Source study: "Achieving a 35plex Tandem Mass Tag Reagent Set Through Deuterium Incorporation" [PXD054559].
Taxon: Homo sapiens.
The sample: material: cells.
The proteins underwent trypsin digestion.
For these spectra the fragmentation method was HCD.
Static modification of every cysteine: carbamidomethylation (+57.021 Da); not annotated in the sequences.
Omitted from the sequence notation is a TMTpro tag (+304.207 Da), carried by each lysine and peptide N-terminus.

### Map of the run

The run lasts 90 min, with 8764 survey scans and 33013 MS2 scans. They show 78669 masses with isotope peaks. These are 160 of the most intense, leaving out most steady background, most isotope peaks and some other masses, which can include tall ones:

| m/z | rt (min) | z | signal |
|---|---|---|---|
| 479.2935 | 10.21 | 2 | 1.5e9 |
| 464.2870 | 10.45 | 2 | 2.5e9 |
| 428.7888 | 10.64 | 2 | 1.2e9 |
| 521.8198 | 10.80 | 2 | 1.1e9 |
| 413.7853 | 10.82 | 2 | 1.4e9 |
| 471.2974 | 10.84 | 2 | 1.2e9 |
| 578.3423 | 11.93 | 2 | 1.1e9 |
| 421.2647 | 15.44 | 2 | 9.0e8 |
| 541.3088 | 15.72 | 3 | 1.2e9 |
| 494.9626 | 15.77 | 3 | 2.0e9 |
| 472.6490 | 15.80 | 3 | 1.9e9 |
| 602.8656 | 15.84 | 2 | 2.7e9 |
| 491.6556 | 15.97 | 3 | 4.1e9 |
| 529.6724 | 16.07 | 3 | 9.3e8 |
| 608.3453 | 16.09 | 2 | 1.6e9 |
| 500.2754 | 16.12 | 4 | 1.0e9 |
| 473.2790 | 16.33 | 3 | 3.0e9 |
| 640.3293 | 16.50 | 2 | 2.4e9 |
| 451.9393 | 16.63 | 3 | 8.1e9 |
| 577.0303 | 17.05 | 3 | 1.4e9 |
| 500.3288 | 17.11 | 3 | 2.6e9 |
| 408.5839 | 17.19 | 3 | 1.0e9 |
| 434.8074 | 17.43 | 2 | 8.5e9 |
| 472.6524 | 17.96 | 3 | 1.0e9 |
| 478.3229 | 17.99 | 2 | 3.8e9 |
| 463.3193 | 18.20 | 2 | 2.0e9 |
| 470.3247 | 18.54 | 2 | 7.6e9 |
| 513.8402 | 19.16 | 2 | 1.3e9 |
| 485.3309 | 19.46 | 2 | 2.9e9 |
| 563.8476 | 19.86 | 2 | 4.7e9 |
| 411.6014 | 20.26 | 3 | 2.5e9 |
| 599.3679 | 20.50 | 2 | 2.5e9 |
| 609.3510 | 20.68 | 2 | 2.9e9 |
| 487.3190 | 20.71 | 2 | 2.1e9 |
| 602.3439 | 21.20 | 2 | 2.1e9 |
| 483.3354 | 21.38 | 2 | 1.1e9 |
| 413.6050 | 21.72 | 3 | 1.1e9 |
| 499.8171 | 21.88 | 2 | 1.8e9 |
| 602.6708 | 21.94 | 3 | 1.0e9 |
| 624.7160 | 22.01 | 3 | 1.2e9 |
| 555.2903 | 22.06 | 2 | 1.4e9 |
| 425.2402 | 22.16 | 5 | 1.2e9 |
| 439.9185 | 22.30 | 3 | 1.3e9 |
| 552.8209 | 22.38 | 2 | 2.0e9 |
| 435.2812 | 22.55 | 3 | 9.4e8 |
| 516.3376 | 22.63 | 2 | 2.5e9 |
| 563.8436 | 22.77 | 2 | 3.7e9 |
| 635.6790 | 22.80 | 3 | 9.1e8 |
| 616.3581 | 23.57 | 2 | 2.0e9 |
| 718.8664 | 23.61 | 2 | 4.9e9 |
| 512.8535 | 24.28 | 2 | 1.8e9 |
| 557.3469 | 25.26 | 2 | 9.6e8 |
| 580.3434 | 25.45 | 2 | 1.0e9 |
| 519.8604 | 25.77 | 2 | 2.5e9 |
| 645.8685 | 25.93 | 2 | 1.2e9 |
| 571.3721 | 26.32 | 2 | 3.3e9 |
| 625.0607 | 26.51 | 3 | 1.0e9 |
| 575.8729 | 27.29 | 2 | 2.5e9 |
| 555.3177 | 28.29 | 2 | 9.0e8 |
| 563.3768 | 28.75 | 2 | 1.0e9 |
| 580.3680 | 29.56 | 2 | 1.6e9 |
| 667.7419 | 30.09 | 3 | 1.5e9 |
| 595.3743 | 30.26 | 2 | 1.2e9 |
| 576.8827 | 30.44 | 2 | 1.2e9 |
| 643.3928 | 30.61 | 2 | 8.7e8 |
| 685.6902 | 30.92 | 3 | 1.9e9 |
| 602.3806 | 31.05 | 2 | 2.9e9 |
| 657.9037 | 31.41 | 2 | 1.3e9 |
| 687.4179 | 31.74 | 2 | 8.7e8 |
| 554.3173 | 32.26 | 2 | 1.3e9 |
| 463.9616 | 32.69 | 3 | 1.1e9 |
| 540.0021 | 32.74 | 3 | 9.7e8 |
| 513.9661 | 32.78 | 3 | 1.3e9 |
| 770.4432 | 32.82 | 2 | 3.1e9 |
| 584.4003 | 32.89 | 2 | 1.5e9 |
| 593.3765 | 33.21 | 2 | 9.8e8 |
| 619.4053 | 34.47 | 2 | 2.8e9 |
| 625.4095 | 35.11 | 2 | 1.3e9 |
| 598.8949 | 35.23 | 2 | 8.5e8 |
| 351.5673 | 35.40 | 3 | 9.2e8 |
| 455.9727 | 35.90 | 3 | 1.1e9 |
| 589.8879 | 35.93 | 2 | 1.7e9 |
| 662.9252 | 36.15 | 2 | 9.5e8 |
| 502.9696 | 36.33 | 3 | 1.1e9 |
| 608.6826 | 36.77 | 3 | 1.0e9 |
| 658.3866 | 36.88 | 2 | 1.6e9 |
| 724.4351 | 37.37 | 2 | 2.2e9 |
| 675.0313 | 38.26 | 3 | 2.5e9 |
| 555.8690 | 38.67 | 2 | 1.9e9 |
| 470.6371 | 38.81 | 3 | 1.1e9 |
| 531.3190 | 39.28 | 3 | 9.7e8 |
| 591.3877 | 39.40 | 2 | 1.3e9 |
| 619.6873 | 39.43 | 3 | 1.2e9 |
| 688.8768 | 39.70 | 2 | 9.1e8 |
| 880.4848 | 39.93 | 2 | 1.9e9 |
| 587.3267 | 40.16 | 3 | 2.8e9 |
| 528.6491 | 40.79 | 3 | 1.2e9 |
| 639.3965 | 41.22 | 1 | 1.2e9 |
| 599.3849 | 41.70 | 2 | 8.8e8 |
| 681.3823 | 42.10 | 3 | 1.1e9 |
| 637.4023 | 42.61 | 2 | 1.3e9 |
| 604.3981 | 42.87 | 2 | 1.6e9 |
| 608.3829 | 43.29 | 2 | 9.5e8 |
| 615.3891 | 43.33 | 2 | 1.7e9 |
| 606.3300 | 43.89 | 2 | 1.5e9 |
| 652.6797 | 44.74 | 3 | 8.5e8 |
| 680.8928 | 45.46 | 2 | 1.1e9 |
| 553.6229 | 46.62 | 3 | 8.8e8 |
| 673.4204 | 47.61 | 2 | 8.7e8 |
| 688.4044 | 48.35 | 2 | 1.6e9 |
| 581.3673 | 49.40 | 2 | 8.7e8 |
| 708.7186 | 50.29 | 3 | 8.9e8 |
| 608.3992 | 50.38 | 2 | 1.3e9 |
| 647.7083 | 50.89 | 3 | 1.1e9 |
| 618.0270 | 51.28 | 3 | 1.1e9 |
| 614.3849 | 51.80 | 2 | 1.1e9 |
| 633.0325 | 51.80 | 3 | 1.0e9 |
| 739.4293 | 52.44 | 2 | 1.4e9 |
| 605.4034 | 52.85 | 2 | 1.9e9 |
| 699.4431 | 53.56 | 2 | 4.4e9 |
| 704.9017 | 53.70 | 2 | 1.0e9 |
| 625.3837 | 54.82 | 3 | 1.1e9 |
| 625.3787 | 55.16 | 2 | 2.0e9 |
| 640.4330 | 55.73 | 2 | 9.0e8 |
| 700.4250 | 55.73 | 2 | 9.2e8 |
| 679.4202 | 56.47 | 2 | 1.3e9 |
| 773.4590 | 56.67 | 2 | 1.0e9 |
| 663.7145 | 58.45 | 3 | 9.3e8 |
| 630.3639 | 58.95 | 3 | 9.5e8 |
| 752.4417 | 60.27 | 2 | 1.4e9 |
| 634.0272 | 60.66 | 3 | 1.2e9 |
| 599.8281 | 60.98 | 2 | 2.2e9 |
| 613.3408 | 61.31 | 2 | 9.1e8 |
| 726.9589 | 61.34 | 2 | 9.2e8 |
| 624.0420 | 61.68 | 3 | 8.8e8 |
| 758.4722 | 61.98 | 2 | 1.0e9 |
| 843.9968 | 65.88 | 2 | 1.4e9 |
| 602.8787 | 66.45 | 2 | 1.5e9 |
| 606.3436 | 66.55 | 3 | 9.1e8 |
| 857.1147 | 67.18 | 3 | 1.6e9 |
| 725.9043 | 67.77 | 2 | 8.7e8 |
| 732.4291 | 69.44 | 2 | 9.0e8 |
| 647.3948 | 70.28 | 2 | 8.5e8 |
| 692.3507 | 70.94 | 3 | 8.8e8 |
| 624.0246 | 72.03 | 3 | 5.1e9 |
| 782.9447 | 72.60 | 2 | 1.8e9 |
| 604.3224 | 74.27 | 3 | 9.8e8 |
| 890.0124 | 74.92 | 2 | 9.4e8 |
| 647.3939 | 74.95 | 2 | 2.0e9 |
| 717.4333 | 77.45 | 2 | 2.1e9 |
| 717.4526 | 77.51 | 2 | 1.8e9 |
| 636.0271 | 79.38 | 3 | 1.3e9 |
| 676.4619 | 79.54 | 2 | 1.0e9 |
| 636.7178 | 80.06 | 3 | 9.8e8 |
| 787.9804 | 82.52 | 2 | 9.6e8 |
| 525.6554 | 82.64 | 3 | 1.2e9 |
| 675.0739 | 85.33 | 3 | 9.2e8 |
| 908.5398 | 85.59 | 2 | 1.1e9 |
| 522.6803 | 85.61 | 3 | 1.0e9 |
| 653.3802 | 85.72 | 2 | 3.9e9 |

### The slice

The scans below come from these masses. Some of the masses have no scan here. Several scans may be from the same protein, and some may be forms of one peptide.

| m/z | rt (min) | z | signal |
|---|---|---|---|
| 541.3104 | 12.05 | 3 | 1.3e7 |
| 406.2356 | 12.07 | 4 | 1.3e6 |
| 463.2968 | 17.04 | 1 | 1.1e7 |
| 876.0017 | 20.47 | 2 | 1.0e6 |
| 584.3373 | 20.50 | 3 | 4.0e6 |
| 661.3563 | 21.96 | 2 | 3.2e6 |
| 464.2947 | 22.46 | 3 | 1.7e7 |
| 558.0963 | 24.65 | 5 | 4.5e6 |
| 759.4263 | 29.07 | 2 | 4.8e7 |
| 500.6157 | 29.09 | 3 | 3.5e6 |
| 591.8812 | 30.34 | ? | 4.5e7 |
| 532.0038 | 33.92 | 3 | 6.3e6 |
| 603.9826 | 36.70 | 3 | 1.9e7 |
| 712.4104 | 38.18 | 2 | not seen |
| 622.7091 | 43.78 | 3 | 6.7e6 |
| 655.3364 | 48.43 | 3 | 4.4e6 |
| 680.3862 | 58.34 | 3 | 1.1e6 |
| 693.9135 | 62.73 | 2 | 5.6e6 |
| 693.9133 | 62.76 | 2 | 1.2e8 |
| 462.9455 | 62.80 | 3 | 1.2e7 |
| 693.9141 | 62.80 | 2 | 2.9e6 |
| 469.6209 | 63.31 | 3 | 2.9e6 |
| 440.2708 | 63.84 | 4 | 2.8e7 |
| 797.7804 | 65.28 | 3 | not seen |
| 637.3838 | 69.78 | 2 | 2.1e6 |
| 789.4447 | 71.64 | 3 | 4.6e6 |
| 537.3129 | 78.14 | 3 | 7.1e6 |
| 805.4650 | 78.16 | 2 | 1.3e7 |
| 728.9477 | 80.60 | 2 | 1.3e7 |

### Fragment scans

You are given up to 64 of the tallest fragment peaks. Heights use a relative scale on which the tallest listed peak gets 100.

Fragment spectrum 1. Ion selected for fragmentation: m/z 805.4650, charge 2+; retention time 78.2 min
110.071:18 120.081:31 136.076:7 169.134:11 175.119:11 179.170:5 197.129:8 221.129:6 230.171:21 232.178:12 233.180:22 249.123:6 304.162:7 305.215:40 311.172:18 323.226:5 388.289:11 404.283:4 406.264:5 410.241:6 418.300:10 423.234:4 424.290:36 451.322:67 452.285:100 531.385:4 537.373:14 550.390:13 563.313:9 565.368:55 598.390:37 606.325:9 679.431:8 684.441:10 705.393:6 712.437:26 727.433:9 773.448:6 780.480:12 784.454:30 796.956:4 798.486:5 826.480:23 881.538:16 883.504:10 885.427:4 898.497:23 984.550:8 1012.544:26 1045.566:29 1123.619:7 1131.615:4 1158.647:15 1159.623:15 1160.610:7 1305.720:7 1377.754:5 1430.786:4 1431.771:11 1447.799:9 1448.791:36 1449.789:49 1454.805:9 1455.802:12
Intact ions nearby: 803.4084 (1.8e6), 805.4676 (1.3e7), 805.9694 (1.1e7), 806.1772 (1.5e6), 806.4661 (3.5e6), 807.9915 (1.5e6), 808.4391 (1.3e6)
Suggested sequence: FIFNGEFK (very strong, 99%)
Labelled peaks: 120.081 = F immonium; 305.215 = cleaved tag; 424.290 = a1; 451.322 = y1; 452.285 = b1; 537.373 = a2; 565.368 = b2; 598.390 = y2; 684.441 = a3; 712.437 = b3; 727.433 = y3; 784.454 = y4; 796.956 = precursor-NH3++; 798.486 = a4; 826.480 = b4; 883.504 = b5; 898.497 = y5; 984.550 = a6; 1012.544 = b6; 1045.566 = y6; 1131.615 = a7; 1158.647 = y7; 1159.623 = b7

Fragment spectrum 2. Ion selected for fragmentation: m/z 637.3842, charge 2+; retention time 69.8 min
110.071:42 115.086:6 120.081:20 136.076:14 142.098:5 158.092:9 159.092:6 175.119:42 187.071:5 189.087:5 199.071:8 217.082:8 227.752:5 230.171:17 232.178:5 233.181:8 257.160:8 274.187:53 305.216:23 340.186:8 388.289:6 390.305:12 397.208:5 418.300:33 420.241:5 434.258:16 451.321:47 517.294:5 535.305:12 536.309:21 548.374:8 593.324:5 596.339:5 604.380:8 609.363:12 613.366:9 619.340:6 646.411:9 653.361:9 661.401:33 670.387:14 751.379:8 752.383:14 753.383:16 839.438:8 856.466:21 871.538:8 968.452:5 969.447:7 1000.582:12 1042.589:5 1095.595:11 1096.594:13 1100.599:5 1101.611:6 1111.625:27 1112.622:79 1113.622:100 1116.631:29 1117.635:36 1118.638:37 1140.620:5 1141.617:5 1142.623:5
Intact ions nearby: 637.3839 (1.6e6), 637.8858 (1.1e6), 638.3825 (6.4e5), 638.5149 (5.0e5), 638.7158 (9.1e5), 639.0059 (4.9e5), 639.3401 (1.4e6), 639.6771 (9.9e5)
Suggested sequence: LWGPLEVR (very strong, 99%)
Labelled peaks: 158.092 = y1-NH3; 159.092 = W immonium; 175.119 = y1; 257.160 = y2-NH3; 274.187 = y2; 305.216 = cleaved tag; 340.186 = internal-PLE; 390.305 = a1; 397.208 = internal-GPLE; 418.300 = b1; 596.339 = y5-NH3; 604.380 = b2; 613.366 = y5; 653.361 = y6-NH3; 661.401 = b3; 670.387 = y6; 839.438 = y7-NH3; 856.466 = y7; 871.538 = b5; 1000.582 = b6

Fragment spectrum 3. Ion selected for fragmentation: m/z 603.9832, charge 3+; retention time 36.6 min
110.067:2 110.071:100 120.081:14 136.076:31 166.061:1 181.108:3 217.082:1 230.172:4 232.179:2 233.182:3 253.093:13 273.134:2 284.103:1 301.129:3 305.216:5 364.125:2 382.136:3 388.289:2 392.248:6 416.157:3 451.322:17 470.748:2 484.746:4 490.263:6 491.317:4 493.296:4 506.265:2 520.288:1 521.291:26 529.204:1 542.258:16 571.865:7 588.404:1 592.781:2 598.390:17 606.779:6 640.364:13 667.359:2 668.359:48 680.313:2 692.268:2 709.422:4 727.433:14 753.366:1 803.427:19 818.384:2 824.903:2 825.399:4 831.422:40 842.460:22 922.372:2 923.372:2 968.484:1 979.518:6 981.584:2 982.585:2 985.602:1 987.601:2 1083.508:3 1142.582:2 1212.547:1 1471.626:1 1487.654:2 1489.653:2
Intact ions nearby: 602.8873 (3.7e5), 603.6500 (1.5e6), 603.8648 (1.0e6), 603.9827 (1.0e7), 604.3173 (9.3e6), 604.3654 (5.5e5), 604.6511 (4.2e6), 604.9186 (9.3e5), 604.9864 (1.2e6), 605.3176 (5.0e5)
Suggested sequence: SEFYHDEFK (very strong, 99%)
Labelled peaks: 110.071 = H immonium; 120.081 = F immonium; 136.076 = Y immonium; 253.093 = internal-HD; 273.134 = internal-YH-CO; 301.129 = internal-YH; 305.216 = cleaved tag; 364.125 = internal-HDE-H2O; 382.136 = internal-HDE; 392.248 = b1; 416.157 = internal-YHD; 451.322 = y1; 484.746 = b5++; 490.263 = y5++; 493.296 = a2; 521.291 = b2; 529.204 = internal-HDEF; 542.258 = b6++; 598.390 = y2; 606.779 = b7++; 640.364 = a3; 668.359 = b3; 680.313 = b8++; 709.422 = y3-H2O; 727.433 = y3; 803.427 = a4; 831.422 = b4; 842.460 = y4; 968.484 = b5; 979.518 = y5; 1083.508 = b6; 1142.582 = y6; 1212.547 = b7

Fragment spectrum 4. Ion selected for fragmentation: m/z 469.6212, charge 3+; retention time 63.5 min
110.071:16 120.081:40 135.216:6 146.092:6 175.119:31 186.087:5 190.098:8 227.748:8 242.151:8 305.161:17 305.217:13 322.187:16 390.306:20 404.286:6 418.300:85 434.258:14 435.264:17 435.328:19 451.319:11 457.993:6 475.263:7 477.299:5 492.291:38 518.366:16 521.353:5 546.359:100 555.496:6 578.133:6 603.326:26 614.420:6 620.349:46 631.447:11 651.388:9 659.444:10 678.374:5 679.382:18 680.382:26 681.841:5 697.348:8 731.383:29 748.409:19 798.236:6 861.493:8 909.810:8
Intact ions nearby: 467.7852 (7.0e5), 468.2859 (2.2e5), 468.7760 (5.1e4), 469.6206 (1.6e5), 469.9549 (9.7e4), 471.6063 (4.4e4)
Suggested sequence: LQLQQGLFR (very strong, 99%)
Labelled peaks: 120.081 = F immonium; 175.119 = y1; 186.087 = internal-QG; 242.151 = internal-QL; 305.161 = y2-NH3; 305.217 = cleaved tag; 322.187 = y2; 390.306 = a1; 418.300 = b1; 435.264 = y3; 475.263 = y4-NH3; 492.291 = y4; 518.366 = a2; 546.359 = b2; 603.326 = y5-NH3; 620.349 = y5; 631.447 = a3; 659.444 = b3; 731.383 = y6-NH3; 748.409 = y6; 861.493 = y7

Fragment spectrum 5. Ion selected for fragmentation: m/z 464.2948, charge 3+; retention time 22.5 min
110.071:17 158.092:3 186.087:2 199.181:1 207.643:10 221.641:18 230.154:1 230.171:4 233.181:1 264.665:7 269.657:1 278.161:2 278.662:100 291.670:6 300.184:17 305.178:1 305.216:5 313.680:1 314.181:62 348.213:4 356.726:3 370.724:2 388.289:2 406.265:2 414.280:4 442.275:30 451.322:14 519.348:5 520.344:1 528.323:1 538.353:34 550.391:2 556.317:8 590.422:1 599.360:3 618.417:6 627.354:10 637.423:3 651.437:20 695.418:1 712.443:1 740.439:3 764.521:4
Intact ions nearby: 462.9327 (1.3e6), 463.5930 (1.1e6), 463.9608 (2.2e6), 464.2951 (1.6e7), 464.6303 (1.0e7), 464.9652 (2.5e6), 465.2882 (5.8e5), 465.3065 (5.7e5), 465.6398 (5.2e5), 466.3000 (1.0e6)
Suggested sequence: HNALLSK (very strong, 99%)
Labelled peaks: 110.071 = H immonium; 158.092 = internal-NA-CO; 186.087 = internal-NA; 221.641 = b1++; 269.657 = b2-H2O++; 278.662 = b2++; 305.178 = b3-H2O++; 305.216 = cleaved tag; 314.181 = b3++; 370.724 = b4++; 414.280 = a1; 442.275 = b1; 451.322 = y1; 520.344 = y2-H2O; 528.323 = a2; 538.353 = y2; 556.317 = b2; 599.360 = a3; 627.354 = b3; 651.437 = y3; 712.443 = a4; 740.439 = b4; 764.521 = y4

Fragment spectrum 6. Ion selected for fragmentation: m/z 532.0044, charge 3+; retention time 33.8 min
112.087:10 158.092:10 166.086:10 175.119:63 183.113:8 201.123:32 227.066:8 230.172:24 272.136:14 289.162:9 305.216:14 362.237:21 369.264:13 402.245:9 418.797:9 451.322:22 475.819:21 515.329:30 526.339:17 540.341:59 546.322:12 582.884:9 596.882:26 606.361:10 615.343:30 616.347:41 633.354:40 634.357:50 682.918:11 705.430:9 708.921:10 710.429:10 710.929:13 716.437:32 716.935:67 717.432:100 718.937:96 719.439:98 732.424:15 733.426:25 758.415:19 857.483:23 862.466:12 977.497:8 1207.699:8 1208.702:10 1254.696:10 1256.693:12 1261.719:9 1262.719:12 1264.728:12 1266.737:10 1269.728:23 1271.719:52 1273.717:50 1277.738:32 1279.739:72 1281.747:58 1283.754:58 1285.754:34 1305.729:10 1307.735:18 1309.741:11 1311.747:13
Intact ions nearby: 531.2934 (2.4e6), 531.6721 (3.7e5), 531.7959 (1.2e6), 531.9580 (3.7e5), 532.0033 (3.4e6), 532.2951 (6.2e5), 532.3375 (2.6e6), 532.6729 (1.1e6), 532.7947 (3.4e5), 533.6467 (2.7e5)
Suggested sequence: KVNEILNR (very strong, 99%)
Labelled peaks: 112.087 = R-NH3 immonium; 158.092 = y1-NH3; 175.119 = y1; 272.136 = y2-NH3; 289.162 = y2; 305.216 = cleaved tag; 369.264 = b1++; 402.245 = y3; 418.797 = b2++; 475.819 = b3++; 515.329 = y4; 540.341 = b4++; 596.882 = b5++; 758.415 = y6; 857.483 = y7

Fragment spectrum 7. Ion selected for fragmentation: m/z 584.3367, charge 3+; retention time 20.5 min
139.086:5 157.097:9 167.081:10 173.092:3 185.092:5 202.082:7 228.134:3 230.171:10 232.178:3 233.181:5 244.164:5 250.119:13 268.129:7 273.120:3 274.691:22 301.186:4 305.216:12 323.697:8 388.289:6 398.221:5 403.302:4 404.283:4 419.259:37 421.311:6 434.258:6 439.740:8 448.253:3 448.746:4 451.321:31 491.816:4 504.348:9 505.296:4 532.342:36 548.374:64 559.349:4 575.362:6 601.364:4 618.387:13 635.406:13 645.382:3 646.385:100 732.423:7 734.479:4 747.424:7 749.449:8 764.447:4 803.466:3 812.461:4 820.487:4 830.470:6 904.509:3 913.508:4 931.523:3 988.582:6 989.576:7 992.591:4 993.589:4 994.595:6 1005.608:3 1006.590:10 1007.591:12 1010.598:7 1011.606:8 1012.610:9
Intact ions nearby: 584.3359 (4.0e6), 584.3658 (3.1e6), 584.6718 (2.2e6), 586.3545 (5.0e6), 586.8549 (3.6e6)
Suggested sequence: NINPSTANSPK (very strong, 99%)
Labelled peaks: 157.097 = internal-PS-CO; 167.081 = internal-PS-H2O; 173.092 = internal-TA; 185.092 = internal-PS; 202.082 = internal-NS; 228.134 = internal-IN; 273.120 = internal-ANS; 274.691 = y2++; 305.216 = cleaved tag; 419.259 = b1; 451.321 = y1; 504.348 = a2; 532.342 = b2; 548.374 = y2; 618.387 = a3; 635.406 = y3; 646.385 = b3; 732.423 = y4-NH3; 749.449 = y4; 803.466 = y5-NH3; 812.461 = b5-H2O; 820.487 = y5; 830.470 = b5; 904.509 = y6-NH3; 913.508 = b6-H2O; 931.523 = b6

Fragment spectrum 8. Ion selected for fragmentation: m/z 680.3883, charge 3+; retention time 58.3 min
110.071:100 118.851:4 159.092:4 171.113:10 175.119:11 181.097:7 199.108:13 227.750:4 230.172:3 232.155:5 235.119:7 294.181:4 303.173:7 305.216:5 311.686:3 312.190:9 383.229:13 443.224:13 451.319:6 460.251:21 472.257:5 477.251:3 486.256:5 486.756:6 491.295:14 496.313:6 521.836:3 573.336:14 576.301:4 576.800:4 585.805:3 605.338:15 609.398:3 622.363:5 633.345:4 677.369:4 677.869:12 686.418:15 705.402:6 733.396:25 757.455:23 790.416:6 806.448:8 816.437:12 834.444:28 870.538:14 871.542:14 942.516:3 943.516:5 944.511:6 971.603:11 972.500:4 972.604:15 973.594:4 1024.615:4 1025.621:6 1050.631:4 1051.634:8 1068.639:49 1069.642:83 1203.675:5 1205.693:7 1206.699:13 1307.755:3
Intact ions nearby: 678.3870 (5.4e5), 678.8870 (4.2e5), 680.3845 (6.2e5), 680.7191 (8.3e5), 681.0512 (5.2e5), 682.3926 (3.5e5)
Suggested sequence: WNQTHPTIAILPTSR (strong, 90%)
Labelled peaks: 110.071 = H immonium; 159.092 = W immonium; 171.113 = internal-PT-CO; 175.119 = y1; 181.097 = internal-PT-H2O; 199.108 = internal-PT; 235.119 = internal-HP; 294.181 = internal-PTI-H2O; 305.216 = cleaved tag; 312.190 = internal-PTI; 383.229 = internal-PTIA; 443.224 = y4-NH3; 460.251 = y4; 477.251 = b5-H2O++; 486.256 = b5++; 486.756 = b5++ isotope; 491.295 = b1; 496.313 = internal-PTIAI; 573.336 = y5; 576.301 = b7-H2O++; 576.800 = b7-NH3++; 605.338 = b2; 609.398 = internal-PTIAIL; 677.369 = b9++; 686.418 = y6; 705.402 = a3; 733.396 = b3; 757.455 = y7; 806.448 = a4; 816.437 = b4-H2O; 834.444 = b4; 870.538 = y8; 871.542 = y8 isotope; 1050.631 = y10-H2O; 1068.639 = y10; 1205.693 = y11

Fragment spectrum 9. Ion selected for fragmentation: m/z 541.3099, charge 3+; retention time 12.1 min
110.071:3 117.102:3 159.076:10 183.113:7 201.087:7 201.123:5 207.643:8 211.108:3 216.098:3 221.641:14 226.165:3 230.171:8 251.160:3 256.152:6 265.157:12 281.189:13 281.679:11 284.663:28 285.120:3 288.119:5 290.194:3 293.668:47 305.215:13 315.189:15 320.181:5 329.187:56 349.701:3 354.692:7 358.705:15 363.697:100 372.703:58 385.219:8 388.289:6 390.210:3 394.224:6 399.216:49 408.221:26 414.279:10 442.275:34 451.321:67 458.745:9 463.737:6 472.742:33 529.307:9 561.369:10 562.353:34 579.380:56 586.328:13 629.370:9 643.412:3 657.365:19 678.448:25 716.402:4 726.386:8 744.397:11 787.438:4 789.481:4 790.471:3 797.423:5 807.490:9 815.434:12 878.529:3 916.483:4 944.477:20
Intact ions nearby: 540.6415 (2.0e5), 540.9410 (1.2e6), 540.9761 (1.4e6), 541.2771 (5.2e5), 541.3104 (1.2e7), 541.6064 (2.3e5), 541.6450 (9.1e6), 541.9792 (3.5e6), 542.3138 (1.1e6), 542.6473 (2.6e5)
Suggested sequence: HSGASAEVQK (very strong, 99%)
Labelled peaks: 110.071 = H immonium; 159.076 = internal-AS; 201.087 = internal-AE; 216.098 = internal-SGA; 221.641 = b1++; 226.165 = y1++; 256.152 = b2-H2O++; 265.157 = b2++; 281.679 = y2-NH3++; 284.663 = b3-H2O++; 288.119 = internal-SAE; 290.194 = y2++; 293.668 = b3++; 305.215 = cleaved tag; 320.181 = b4-H2O++; 329.187 = b4++; 363.697 = b5-H2O++; 372.703 = b5++; 394.224 = y9+++; 399.216 = b6-H2O++; 408.221 = b6++; 414.279 = a1; 442.275 = b1; 451.321 = y1; 463.737 = b7-H2O++; 472.742 = b7++; 529.307 = b2; 561.369 = y2-H2O; 562.353 = y2-NH3; 579.380 = y2; 586.328 = b3; 629.370 = a4; 657.365 = b4; 678.448 = y3; 716.402 = a5; 726.386 = b5-H2O; 744.397 = b5; 787.438 = a6; 789.481 = y4-H2O; 790.471 = y4-NH3; 797.423 = b6-H2O; 807.490 = y4; 815.434 = b6; 878.529 = y5; 916.483 = a7; 944.477 = b7

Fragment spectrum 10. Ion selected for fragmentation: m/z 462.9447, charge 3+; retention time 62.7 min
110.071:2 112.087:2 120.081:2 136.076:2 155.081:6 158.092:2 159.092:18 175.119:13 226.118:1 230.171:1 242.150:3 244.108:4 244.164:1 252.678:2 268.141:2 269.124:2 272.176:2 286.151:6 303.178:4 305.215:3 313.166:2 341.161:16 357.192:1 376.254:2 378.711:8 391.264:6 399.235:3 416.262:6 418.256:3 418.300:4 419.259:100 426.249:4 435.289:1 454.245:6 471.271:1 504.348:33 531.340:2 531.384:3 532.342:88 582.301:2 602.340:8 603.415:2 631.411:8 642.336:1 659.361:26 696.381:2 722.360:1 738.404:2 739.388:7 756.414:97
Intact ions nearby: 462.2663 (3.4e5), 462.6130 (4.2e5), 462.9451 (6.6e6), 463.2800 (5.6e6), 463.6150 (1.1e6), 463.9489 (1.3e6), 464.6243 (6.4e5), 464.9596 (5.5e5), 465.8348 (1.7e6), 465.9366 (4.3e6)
Suggested sequence: NIVPGWLQR (very strong, 99%)
Labelled peaks: 112.087 = R-NH3 immonium; 155.081 = internal-PG; 158.092 = y1-NH3; 159.092 = W immonium; 175.119 = y1; 242.150 = internal-LQ; 244.108 = internal-GW; 286.151 = y2-NH3; 303.178 = y2; 305.215 = cleaved tag; 341.161 = internal-PGW; 357.192 = internal-GWL; 378.711 = y6++; 391.264 = a1; 399.235 = y3-NH3; 416.262 = y3; 419.259 = b1; 454.245 = internal-PGWL; 504.348 = a2; 532.342 = b2; 582.301 = internal-PGWLQ; 602.340 = y4; 603.415 = a3; 631.411 = b3; 642.336 = y5-NH3; 659.361 = y5; 739.388 = y6-NH3; 756.414 = y6

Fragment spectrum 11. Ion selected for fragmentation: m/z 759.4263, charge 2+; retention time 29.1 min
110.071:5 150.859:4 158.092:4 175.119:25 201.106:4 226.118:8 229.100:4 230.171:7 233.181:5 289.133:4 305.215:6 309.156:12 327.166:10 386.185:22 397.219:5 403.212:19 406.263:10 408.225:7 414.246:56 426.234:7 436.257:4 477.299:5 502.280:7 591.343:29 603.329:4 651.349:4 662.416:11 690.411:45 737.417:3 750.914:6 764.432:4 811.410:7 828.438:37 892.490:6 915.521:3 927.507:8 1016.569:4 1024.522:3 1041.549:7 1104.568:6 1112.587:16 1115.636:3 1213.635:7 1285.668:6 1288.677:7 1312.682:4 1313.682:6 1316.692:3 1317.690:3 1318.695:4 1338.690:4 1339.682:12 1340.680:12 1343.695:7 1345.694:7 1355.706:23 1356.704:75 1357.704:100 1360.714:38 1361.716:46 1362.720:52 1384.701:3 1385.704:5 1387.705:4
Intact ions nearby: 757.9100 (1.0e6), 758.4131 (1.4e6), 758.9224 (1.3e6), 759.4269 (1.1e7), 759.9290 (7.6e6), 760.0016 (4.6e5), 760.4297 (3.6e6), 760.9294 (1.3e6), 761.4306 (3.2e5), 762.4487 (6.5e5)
Suggested sequence: TANVPQTVPMR (very strong, 99%)
Labelled peaks: 158.092 = y1-NH3; 175.119 = y1; 289.133 = y2-NH3; 305.215 = cleaved tag; 309.156 = internal-PQT-H2O; 327.166 = internal-PQT; 386.185 = y3-NH3; 403.212 = y3; 406.263 = b1; 426.234 = internal-VPQT; 477.299 = b2; 502.280 = y4; 591.343 = b3; 603.329 = y5; 662.416 = a4; 690.411 = b4; 750.914 = precursor-NH3++; 811.410 = y7-NH3; 828.438 = y7; 915.521 = b6; 927.507 = y8; 1016.569 = b7; 1024.522 = y9-NH3; 1041.549 = y9; 1112.587 = y10; 1115.636 = b8

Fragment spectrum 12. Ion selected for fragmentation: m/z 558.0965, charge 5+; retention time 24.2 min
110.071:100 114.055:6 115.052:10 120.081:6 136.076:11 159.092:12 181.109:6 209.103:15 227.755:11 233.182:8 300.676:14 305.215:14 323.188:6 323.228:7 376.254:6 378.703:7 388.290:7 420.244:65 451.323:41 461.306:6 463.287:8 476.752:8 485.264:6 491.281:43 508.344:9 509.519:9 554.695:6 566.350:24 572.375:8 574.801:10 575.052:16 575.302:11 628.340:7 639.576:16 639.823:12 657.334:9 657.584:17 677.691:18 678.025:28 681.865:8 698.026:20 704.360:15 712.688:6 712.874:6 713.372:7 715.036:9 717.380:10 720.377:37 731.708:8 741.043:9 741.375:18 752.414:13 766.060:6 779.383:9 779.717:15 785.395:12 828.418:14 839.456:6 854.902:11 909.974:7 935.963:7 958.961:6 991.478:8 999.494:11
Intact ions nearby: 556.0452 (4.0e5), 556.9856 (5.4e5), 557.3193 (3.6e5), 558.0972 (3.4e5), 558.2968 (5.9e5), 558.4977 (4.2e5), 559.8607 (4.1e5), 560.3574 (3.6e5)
Suggested sequence: DAHQGRPTWALRPEDGEDK (very strong, 99%)
Labelled peaks: 110.071 = H immonium; 159.092 = W immonium; 181.109 = internal-AH-CO; 209.103 = internal-AH; 305.215 = cleaved tag; 378.703 = b4++; 420.244 = b1; 451.323 = y1; 463.287 = a2; 476.752 = b6-NH3++; 485.264 = b6++; 491.281 = b2; 554.695 = precursor-NH3^5; 566.350 = y2; 575.302 = b8-H2O++; 628.340 = b3; 677.691 = y15+++; 678.025 = y15+++ isotope; 681.865 = y9++; 698.026 = b16+++; 704.360 = b10-NH3++; 712.874 = b10++; 713.372 = b10++ isotope; 717.380 = y10++; 720.377 = y16+++; 741.043 = b17+++; 741.375 = b17+++ isotope; 752.414 = y4; 766.060 = y17+++; 779.383 = b18+++; 779.717 = b18+++ isotope

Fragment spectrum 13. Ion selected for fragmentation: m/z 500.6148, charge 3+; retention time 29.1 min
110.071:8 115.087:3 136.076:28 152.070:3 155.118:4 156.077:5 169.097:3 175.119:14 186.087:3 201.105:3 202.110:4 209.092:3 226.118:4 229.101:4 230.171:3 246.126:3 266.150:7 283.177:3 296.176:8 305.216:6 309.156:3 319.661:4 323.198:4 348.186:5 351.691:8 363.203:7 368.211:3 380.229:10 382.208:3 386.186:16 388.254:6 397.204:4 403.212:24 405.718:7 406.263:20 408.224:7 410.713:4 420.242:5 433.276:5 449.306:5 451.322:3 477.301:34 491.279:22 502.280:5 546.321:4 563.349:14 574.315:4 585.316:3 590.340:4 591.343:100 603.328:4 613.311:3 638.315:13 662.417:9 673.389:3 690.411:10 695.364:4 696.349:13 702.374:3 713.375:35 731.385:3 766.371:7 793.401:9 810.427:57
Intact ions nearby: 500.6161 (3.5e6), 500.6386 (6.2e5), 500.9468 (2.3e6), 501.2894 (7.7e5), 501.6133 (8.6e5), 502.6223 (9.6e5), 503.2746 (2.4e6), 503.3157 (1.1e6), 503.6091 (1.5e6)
Suggested sequence: none found

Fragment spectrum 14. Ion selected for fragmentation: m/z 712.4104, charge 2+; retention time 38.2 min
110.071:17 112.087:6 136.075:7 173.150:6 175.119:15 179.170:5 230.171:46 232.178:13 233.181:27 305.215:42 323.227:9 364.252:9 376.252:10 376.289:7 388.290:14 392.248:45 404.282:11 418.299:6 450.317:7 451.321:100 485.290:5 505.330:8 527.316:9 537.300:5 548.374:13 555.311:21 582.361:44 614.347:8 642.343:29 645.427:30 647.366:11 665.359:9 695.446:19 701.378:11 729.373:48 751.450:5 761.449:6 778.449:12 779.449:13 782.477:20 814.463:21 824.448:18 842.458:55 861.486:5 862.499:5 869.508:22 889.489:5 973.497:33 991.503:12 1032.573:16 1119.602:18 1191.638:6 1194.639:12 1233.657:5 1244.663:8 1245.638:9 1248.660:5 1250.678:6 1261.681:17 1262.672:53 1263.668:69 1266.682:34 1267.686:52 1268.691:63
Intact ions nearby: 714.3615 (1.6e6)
Suggested sequence: SYSSLMK (very strong, 99%)
Labelled peaks: 136.075 = Y immonium; 305.215 = cleaved tag; 364.252 = a1; 392.248 = b1; 451.321 = y1; 527.316 = a2; 537.300 = b2-H2O; 555.311 = b2; 582.361 = y2; 614.347 = a3; 642.343 = b3; 695.446 = y3; 701.378 = a4; 729.373 = b4; 782.477 = y4; 814.463 = a5; 824.448 = b5-H2O; 842.458 = b5; 869.508 = y5; 973.497 = b6; 1032.573 = y6

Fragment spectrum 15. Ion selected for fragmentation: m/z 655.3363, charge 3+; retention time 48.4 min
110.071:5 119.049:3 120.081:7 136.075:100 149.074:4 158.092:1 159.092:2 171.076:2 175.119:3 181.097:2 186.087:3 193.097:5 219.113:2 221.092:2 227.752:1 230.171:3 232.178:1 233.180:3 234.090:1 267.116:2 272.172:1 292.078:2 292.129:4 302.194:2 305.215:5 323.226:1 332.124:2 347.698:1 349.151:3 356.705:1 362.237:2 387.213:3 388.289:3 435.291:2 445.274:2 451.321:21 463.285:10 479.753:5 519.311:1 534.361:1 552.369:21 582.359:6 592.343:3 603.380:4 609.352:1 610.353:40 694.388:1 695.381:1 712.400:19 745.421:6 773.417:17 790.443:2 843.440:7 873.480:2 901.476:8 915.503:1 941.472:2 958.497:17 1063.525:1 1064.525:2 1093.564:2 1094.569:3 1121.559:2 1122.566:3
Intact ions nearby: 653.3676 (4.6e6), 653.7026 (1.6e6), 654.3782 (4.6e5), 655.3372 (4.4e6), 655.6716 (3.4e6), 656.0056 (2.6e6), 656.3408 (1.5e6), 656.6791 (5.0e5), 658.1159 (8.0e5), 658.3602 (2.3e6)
Suggested sequence: GTFYQGYMCTK (very strong, 99%)
Labelled peaks: 120.081 = F immonium; 136.075 = Y immonium; 158.092 = internal-QG-CO; 186.087 = internal-QG; 193.097 = internal-GY-CO; 221.092 = internal-GY; 292.078 = internal-MC; 292.129 = internal-YQ; 305.215 = cleaved tag; 347.698 = y3-H2O++; 349.151 = internal-YQG; 356.705 = y3++; 362.237 = b1; 435.291 = a2; 445.274 = b2-H2O; 451.321 = y1; 463.285 = b2; 534.361 = y2-H2O; 552.369 = y2; 582.359 = a3; 592.343 = b3-H2O; 610.353 = b3; 694.388 = y3-H2O; 712.400 = y3; 745.421 = a4; 773.417 = b4; 843.440 = y4; 873.480 = a5; 901.476 = b5; 941.472 = b6-NH3; 958.497 = b6; 1063.525 = y6; 1064.525 = y6 isotope; 1093.564 = a7; 1121.559 = b7; 1122.566 = b7 isotope

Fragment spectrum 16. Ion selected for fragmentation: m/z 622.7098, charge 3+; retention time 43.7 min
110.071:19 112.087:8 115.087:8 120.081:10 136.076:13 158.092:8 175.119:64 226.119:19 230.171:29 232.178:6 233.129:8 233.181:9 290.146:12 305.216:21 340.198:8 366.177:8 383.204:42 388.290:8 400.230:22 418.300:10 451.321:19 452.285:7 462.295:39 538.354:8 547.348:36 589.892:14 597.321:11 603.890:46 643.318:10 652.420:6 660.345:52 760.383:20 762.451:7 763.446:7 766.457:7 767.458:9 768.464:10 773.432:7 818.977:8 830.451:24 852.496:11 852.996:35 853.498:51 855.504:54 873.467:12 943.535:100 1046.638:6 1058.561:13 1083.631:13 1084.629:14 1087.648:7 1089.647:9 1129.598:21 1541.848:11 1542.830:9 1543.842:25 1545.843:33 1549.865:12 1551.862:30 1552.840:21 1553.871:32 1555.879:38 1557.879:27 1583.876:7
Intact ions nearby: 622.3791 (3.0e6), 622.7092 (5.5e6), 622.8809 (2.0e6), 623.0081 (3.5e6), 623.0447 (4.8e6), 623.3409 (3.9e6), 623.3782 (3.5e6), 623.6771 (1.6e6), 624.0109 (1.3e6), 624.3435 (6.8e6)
Suggested sequence: KADIGLPYPQR (very strong, 99%)
Labelled peaks: 112.087 = R-NH3 immonium; 136.076 = Y immonium; 158.092 = y1-NH3; 175.119 = y1; 305.216 = cleaved tag; 383.204 = y3-NH3; 400.230 = y3; 462.295 = b3++; 547.348 = b5++; 603.890 = b6++; 643.318 = y5-NH3; 652.420 = b7++; 660.345 = y5; 773.432 = y6; 830.451 = y7; 943.535 = y8; 1058.561 = y9; 1129.598 = y10

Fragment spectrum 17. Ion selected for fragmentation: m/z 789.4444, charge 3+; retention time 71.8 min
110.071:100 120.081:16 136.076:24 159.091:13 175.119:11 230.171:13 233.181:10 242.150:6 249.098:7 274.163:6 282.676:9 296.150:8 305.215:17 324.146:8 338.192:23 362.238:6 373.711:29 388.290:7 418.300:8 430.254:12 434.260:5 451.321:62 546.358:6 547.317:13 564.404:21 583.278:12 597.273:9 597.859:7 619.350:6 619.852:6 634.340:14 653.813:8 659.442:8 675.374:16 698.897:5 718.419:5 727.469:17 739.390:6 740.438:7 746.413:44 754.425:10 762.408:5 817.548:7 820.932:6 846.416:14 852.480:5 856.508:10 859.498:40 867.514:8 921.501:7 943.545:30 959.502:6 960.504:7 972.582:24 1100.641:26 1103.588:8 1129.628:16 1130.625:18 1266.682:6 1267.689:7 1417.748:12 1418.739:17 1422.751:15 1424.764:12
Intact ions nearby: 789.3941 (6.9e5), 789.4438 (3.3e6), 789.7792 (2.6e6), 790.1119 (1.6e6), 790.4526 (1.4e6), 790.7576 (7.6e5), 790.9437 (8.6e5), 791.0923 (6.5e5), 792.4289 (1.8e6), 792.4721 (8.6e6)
Suggested sequence: GGQQALLQHWSEYIK (very strong, 99%)
Labelled peaks: 110.071 = H immonium; 136.076 = Y immonium; 159.091 = W immonium; 242.150 = internal-LQ; 296.150 = internal-HW-CO; 305.215 = cleaved tag; 324.146 = internal-HW; 362.238 = b1; 451.321 = y1; 547.317 = b3; 564.404 = y2; 619.350 = b9++; 619.852 = b9++ isotope; 675.374 = b4; 718.419 = a5; 727.469 = y3; 746.413 = b5; 856.508 = y4; 859.498 = b6; 943.545 = y5; 972.582 = b7; 1100.641 = b8; 1129.628 = y6; 1130.625 = y6 isotope; 1266.682 = y7; 1267.689 = y7 isotope

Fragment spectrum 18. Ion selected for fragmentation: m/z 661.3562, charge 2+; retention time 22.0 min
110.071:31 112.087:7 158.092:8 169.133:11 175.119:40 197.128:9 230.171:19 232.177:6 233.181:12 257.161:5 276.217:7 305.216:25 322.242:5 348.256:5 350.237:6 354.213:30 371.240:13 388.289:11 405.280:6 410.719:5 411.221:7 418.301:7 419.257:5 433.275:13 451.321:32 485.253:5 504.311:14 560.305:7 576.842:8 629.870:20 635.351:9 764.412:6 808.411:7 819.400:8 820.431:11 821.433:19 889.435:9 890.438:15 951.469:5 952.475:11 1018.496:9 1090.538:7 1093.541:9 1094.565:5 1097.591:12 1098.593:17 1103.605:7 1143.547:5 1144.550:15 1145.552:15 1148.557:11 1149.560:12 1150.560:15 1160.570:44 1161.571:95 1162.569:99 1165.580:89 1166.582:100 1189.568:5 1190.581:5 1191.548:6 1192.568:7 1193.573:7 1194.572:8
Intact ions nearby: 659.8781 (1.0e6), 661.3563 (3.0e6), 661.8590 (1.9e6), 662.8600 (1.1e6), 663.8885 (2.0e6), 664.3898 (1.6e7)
Suggested sequence: QAMQGMPVR (very strong, 99%)
Labelled peaks: 112.087 = R-NH3 immonium; 158.092 = y1-NH3; 175.119 = y1; 257.161 = y2-NH3; 305.216 = cleaved tag; 354.213 = y3-NH3; 371.240 = y3; 405.280 = a1; 433.275 = b1; 485.253 = y4-NH3; 504.311 = b2; 635.351 = b3; 820.431 = b5; 889.435 = y8; 951.469 = b6

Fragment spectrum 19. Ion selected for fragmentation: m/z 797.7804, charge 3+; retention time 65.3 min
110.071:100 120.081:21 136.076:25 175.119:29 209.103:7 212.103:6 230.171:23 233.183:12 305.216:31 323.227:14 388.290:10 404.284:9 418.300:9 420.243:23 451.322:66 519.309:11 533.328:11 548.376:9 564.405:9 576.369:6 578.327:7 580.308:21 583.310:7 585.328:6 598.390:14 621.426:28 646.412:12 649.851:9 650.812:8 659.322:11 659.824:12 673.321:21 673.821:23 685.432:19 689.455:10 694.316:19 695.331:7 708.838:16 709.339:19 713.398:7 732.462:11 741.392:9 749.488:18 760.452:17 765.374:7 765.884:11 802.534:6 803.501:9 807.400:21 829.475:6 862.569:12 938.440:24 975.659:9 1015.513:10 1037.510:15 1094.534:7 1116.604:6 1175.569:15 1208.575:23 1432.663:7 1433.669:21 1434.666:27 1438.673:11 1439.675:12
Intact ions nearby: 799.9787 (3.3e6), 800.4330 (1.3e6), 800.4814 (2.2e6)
Suggested sequence: NCDLMVGNHALIQGLK (very strong, 99%)
Labelled peaks: 110.071 = H immonium; 305.216 = cleaved tag; 451.322 = y1; 564.405 = y2; 621.426 = y3; 673.321 = b9++; 673.821 = b9++ isotope; 694.316 = b3; 708.838 = b10++; 709.339 = b10++ isotope; 732.462 = y4-NH3; 749.488 = y4; 807.400 = b4; 862.569 = y5; 938.440 = b5; 975.659 = y6; 1037.510 = b6; 1094.534 = b7; 1208.575 = b8

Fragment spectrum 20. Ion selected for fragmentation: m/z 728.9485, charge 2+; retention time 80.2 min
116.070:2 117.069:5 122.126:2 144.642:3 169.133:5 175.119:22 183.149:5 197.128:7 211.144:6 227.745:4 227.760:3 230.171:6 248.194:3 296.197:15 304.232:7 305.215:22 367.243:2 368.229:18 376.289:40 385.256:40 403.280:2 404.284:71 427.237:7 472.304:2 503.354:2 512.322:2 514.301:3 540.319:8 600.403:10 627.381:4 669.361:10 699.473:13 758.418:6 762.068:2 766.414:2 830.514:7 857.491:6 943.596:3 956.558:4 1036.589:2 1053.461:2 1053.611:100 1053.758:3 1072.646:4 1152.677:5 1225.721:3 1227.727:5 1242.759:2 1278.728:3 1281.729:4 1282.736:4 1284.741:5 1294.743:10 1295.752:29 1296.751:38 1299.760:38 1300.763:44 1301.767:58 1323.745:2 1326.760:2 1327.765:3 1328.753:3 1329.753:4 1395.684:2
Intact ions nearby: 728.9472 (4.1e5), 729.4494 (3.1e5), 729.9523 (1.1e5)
Suggested sequence: VPVVMLEPIR (very strong, 99%)
Labelled peaks: 169.133 = internal-PV-CO; 175.119 = y1; 183.149 = internal-PI-CO; 197.128 = internal-PV; 211.144 = internal-PI; 296.197 = internal-PVV; 305.215 = cleaved tag; 367.243 = y3-H2O; 368.229 = y3-NH3; 376.289 = a1; 385.256 = y3; 404.284 = b1; 427.237 = internal-PVVM; 514.301 = y4; 540.319 = internal-PVVML; 600.403 = b3; 627.381 = y5; 669.361 = internal-PVVMLE; 699.473 = b4; 758.418 = y6; 830.514 = b5; 857.491 = y7; 943.596 = b6; 956.558 = y8; 1036.589 = y9-NH3; 1053.611 = y9; 1072.646 = b7

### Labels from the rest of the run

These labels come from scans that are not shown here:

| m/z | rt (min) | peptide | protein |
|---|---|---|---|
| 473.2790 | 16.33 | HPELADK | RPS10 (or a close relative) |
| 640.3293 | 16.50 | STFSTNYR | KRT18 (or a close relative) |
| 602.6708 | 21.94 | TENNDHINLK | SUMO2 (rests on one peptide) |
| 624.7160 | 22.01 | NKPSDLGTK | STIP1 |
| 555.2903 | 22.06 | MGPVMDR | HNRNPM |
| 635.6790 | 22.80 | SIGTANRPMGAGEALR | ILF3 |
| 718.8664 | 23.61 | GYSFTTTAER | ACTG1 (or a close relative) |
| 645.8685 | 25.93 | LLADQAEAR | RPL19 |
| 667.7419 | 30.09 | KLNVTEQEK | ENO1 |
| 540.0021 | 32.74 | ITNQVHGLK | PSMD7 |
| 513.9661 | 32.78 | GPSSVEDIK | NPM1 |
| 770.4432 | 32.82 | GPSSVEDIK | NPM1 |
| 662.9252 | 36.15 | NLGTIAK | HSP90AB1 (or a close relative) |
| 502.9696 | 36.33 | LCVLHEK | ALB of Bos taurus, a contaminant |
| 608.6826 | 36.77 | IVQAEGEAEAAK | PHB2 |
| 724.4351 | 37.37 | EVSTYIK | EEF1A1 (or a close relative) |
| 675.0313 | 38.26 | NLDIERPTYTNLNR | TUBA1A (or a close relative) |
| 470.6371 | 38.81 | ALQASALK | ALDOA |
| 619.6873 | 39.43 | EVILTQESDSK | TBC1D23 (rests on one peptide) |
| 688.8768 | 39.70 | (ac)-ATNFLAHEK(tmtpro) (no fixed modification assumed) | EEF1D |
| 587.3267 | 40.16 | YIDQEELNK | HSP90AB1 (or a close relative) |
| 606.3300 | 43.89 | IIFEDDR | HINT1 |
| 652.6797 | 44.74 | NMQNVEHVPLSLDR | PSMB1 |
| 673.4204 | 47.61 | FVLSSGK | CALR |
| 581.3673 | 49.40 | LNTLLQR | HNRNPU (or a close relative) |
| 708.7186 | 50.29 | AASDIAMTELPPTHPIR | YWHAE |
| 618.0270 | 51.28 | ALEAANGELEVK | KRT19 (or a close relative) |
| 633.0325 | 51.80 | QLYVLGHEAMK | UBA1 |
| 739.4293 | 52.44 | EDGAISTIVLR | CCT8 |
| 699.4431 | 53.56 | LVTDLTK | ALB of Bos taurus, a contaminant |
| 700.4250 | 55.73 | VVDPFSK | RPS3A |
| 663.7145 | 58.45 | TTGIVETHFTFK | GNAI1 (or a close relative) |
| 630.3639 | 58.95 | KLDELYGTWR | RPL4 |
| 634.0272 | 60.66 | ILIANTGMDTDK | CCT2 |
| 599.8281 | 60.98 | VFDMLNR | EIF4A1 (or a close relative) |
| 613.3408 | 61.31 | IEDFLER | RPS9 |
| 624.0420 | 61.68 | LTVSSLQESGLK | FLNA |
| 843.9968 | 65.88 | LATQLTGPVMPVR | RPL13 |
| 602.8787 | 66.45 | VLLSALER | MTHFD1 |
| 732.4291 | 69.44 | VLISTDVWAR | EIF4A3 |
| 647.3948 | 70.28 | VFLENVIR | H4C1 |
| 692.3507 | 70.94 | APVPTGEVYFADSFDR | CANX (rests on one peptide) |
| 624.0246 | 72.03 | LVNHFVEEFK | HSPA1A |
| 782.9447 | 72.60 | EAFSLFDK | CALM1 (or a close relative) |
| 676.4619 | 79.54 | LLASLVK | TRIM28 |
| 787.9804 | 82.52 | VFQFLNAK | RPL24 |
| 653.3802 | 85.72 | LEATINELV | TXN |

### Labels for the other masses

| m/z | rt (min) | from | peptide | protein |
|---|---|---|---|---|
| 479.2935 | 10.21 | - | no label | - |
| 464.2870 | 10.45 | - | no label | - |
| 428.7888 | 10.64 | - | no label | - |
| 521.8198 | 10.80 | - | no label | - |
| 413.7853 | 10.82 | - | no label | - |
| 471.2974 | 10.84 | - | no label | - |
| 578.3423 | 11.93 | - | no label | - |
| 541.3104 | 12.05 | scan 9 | HSGASAEVQK | DNAJC7 |
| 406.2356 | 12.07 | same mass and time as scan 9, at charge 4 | HSGASAEVQK | DNAJC7 |
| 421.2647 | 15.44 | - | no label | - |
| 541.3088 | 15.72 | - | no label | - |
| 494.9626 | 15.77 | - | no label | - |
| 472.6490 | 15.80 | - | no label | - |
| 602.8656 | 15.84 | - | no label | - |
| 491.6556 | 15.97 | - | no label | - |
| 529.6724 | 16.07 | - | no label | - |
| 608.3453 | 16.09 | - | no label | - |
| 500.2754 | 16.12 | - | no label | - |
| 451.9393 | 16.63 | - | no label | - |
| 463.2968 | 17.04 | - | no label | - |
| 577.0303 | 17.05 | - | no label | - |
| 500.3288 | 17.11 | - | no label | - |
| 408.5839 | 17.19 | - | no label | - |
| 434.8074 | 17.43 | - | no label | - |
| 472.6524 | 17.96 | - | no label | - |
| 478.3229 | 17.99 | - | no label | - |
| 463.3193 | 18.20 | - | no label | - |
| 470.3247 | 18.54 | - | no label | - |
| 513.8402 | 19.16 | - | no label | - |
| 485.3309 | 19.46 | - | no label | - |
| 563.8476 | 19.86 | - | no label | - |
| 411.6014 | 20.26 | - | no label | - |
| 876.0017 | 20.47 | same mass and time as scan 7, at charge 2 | NINPSTANSPK | YAP1 |
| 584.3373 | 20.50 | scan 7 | NINPSTANSPK | YAP1 |
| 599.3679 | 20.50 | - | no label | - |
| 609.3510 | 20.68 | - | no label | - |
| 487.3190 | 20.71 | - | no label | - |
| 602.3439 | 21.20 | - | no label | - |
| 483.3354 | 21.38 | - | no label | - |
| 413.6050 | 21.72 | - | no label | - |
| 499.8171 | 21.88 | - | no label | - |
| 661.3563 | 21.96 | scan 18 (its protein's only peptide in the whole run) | QAMQGMPVR | MTA3 (rests on one peptide) |
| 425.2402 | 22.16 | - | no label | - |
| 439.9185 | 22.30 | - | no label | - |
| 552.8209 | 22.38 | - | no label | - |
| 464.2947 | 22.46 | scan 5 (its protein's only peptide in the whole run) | HNALLSK | TMEM192 (rests on one peptide) |
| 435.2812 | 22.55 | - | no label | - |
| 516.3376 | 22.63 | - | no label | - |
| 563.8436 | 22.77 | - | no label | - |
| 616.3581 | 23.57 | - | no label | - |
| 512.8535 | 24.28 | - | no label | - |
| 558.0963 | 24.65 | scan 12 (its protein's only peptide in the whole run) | DAHQGRPTWALRPEDGEDK | MISP (rests on one peptide) |
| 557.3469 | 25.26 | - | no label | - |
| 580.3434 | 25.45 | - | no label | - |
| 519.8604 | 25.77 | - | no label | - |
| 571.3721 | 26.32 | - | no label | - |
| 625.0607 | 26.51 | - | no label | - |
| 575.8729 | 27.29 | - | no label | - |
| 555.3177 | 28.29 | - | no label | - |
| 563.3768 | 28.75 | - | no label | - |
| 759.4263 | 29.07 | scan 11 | TANVPQTVPMR | YAP1 |
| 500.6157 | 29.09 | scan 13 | no label | - |
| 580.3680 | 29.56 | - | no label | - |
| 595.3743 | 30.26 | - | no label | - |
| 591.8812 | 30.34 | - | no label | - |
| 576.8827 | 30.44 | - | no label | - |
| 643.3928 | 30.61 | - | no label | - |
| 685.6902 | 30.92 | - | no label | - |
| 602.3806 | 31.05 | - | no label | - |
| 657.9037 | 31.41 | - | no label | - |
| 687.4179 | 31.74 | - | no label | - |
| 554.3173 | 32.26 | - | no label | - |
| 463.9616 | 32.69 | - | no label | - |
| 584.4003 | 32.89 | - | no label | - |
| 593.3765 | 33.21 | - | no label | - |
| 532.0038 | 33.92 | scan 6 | KVNEILNR | CCDC25 |
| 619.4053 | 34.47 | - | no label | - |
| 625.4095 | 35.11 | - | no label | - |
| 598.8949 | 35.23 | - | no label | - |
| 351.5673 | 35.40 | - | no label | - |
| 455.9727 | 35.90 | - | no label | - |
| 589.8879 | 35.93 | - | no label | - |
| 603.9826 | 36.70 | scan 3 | SEFYHDEFK | GAN |
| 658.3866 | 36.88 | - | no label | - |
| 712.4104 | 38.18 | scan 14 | SYSSLMK | CCDC25 |
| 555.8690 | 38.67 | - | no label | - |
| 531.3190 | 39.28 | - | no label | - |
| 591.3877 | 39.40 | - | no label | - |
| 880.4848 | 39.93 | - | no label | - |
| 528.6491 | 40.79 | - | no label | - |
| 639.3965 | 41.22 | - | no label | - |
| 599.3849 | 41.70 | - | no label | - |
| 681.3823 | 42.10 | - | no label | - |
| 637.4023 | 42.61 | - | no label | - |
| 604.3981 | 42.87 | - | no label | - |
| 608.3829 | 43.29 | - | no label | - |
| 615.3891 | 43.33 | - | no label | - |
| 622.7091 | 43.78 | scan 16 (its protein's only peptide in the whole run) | KADIGLPYPQR | ZZZ3 (rests on one peptide) |
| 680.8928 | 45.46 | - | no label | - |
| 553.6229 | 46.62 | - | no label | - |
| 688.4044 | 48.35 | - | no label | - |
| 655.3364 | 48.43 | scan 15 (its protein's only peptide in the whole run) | GTFYQGYMCTK | VAV2 (rests on one peptide) |
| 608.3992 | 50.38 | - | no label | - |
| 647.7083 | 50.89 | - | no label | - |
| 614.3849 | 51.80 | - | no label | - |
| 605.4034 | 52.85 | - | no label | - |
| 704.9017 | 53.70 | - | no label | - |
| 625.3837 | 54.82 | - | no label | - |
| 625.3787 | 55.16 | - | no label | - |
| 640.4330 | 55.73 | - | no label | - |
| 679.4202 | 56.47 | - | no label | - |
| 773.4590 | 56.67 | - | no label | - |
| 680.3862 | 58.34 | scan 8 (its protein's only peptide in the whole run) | WNQTHPTIAILPTSR | DCLRE1B (rests on one peptide) |
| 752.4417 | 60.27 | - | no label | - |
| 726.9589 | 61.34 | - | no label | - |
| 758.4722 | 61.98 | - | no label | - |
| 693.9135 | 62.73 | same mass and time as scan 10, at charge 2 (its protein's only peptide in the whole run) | NIVPGWLQR | NUP153 (rests on one peptide) |
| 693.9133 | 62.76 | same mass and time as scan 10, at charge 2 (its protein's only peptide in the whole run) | NIVPGWLQR | NUP153 (rests on one peptide) |
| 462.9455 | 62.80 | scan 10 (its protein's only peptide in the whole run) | NIVPGWLQR | NUP153 (rests on one peptide) |
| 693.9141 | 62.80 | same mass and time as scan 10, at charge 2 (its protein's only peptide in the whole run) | NIVPGWLQR | NUP153 (rests on one peptide) |
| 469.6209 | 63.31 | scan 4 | LQLQQGLFR | GAN |
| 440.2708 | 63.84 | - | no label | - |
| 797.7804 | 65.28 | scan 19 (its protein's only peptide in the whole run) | NCDLMVGNHALIQGLK | UGT8 (rests on one peptide) |
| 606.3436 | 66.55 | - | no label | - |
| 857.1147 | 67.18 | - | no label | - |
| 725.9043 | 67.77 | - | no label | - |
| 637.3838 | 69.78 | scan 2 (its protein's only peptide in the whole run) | LWGPLEVR | QSOX1 (rests on one peptide) |
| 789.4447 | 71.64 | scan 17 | GGQQALLQHWSEYIK | CUL4A |
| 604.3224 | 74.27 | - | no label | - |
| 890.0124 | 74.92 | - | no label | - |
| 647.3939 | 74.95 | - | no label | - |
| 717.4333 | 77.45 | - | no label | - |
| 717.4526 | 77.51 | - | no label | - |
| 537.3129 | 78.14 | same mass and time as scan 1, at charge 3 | FIFNGEFK | CUL4A |
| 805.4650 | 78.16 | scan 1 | FIFNGEFK | CUL4A |
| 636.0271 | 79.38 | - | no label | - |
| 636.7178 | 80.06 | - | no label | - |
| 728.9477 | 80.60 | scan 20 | VPVVMLEPIR | TRIM24 |
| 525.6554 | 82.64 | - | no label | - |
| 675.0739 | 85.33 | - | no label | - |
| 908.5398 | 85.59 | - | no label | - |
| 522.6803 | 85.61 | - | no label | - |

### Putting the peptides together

- Scans 1 and 17: 2 peptides of Cullin-4A (CUL4A, Q13619). These scans cover residues 331-345 and 654-661 of its 759 residues.
- Scans 3 and 4: 2 peptides of Gigaxonin (GAN, Q9H2C0). These scans cover residues 492-500 and 583-591 of its 597 residues.
- Scans 6 and 14: 2 peptides of Coiled-coil domain-containing protein 25 (CCDC25, Q86WR0). These scans cover residues 125-132 and 185-191 of its 208 residues.
- Scans 7 and 11: 2 peptides of Transcriptional coactivator YAP1 (YAP1, P46937). These scans cover residues 77-87 and 332-342 of its 504 residues.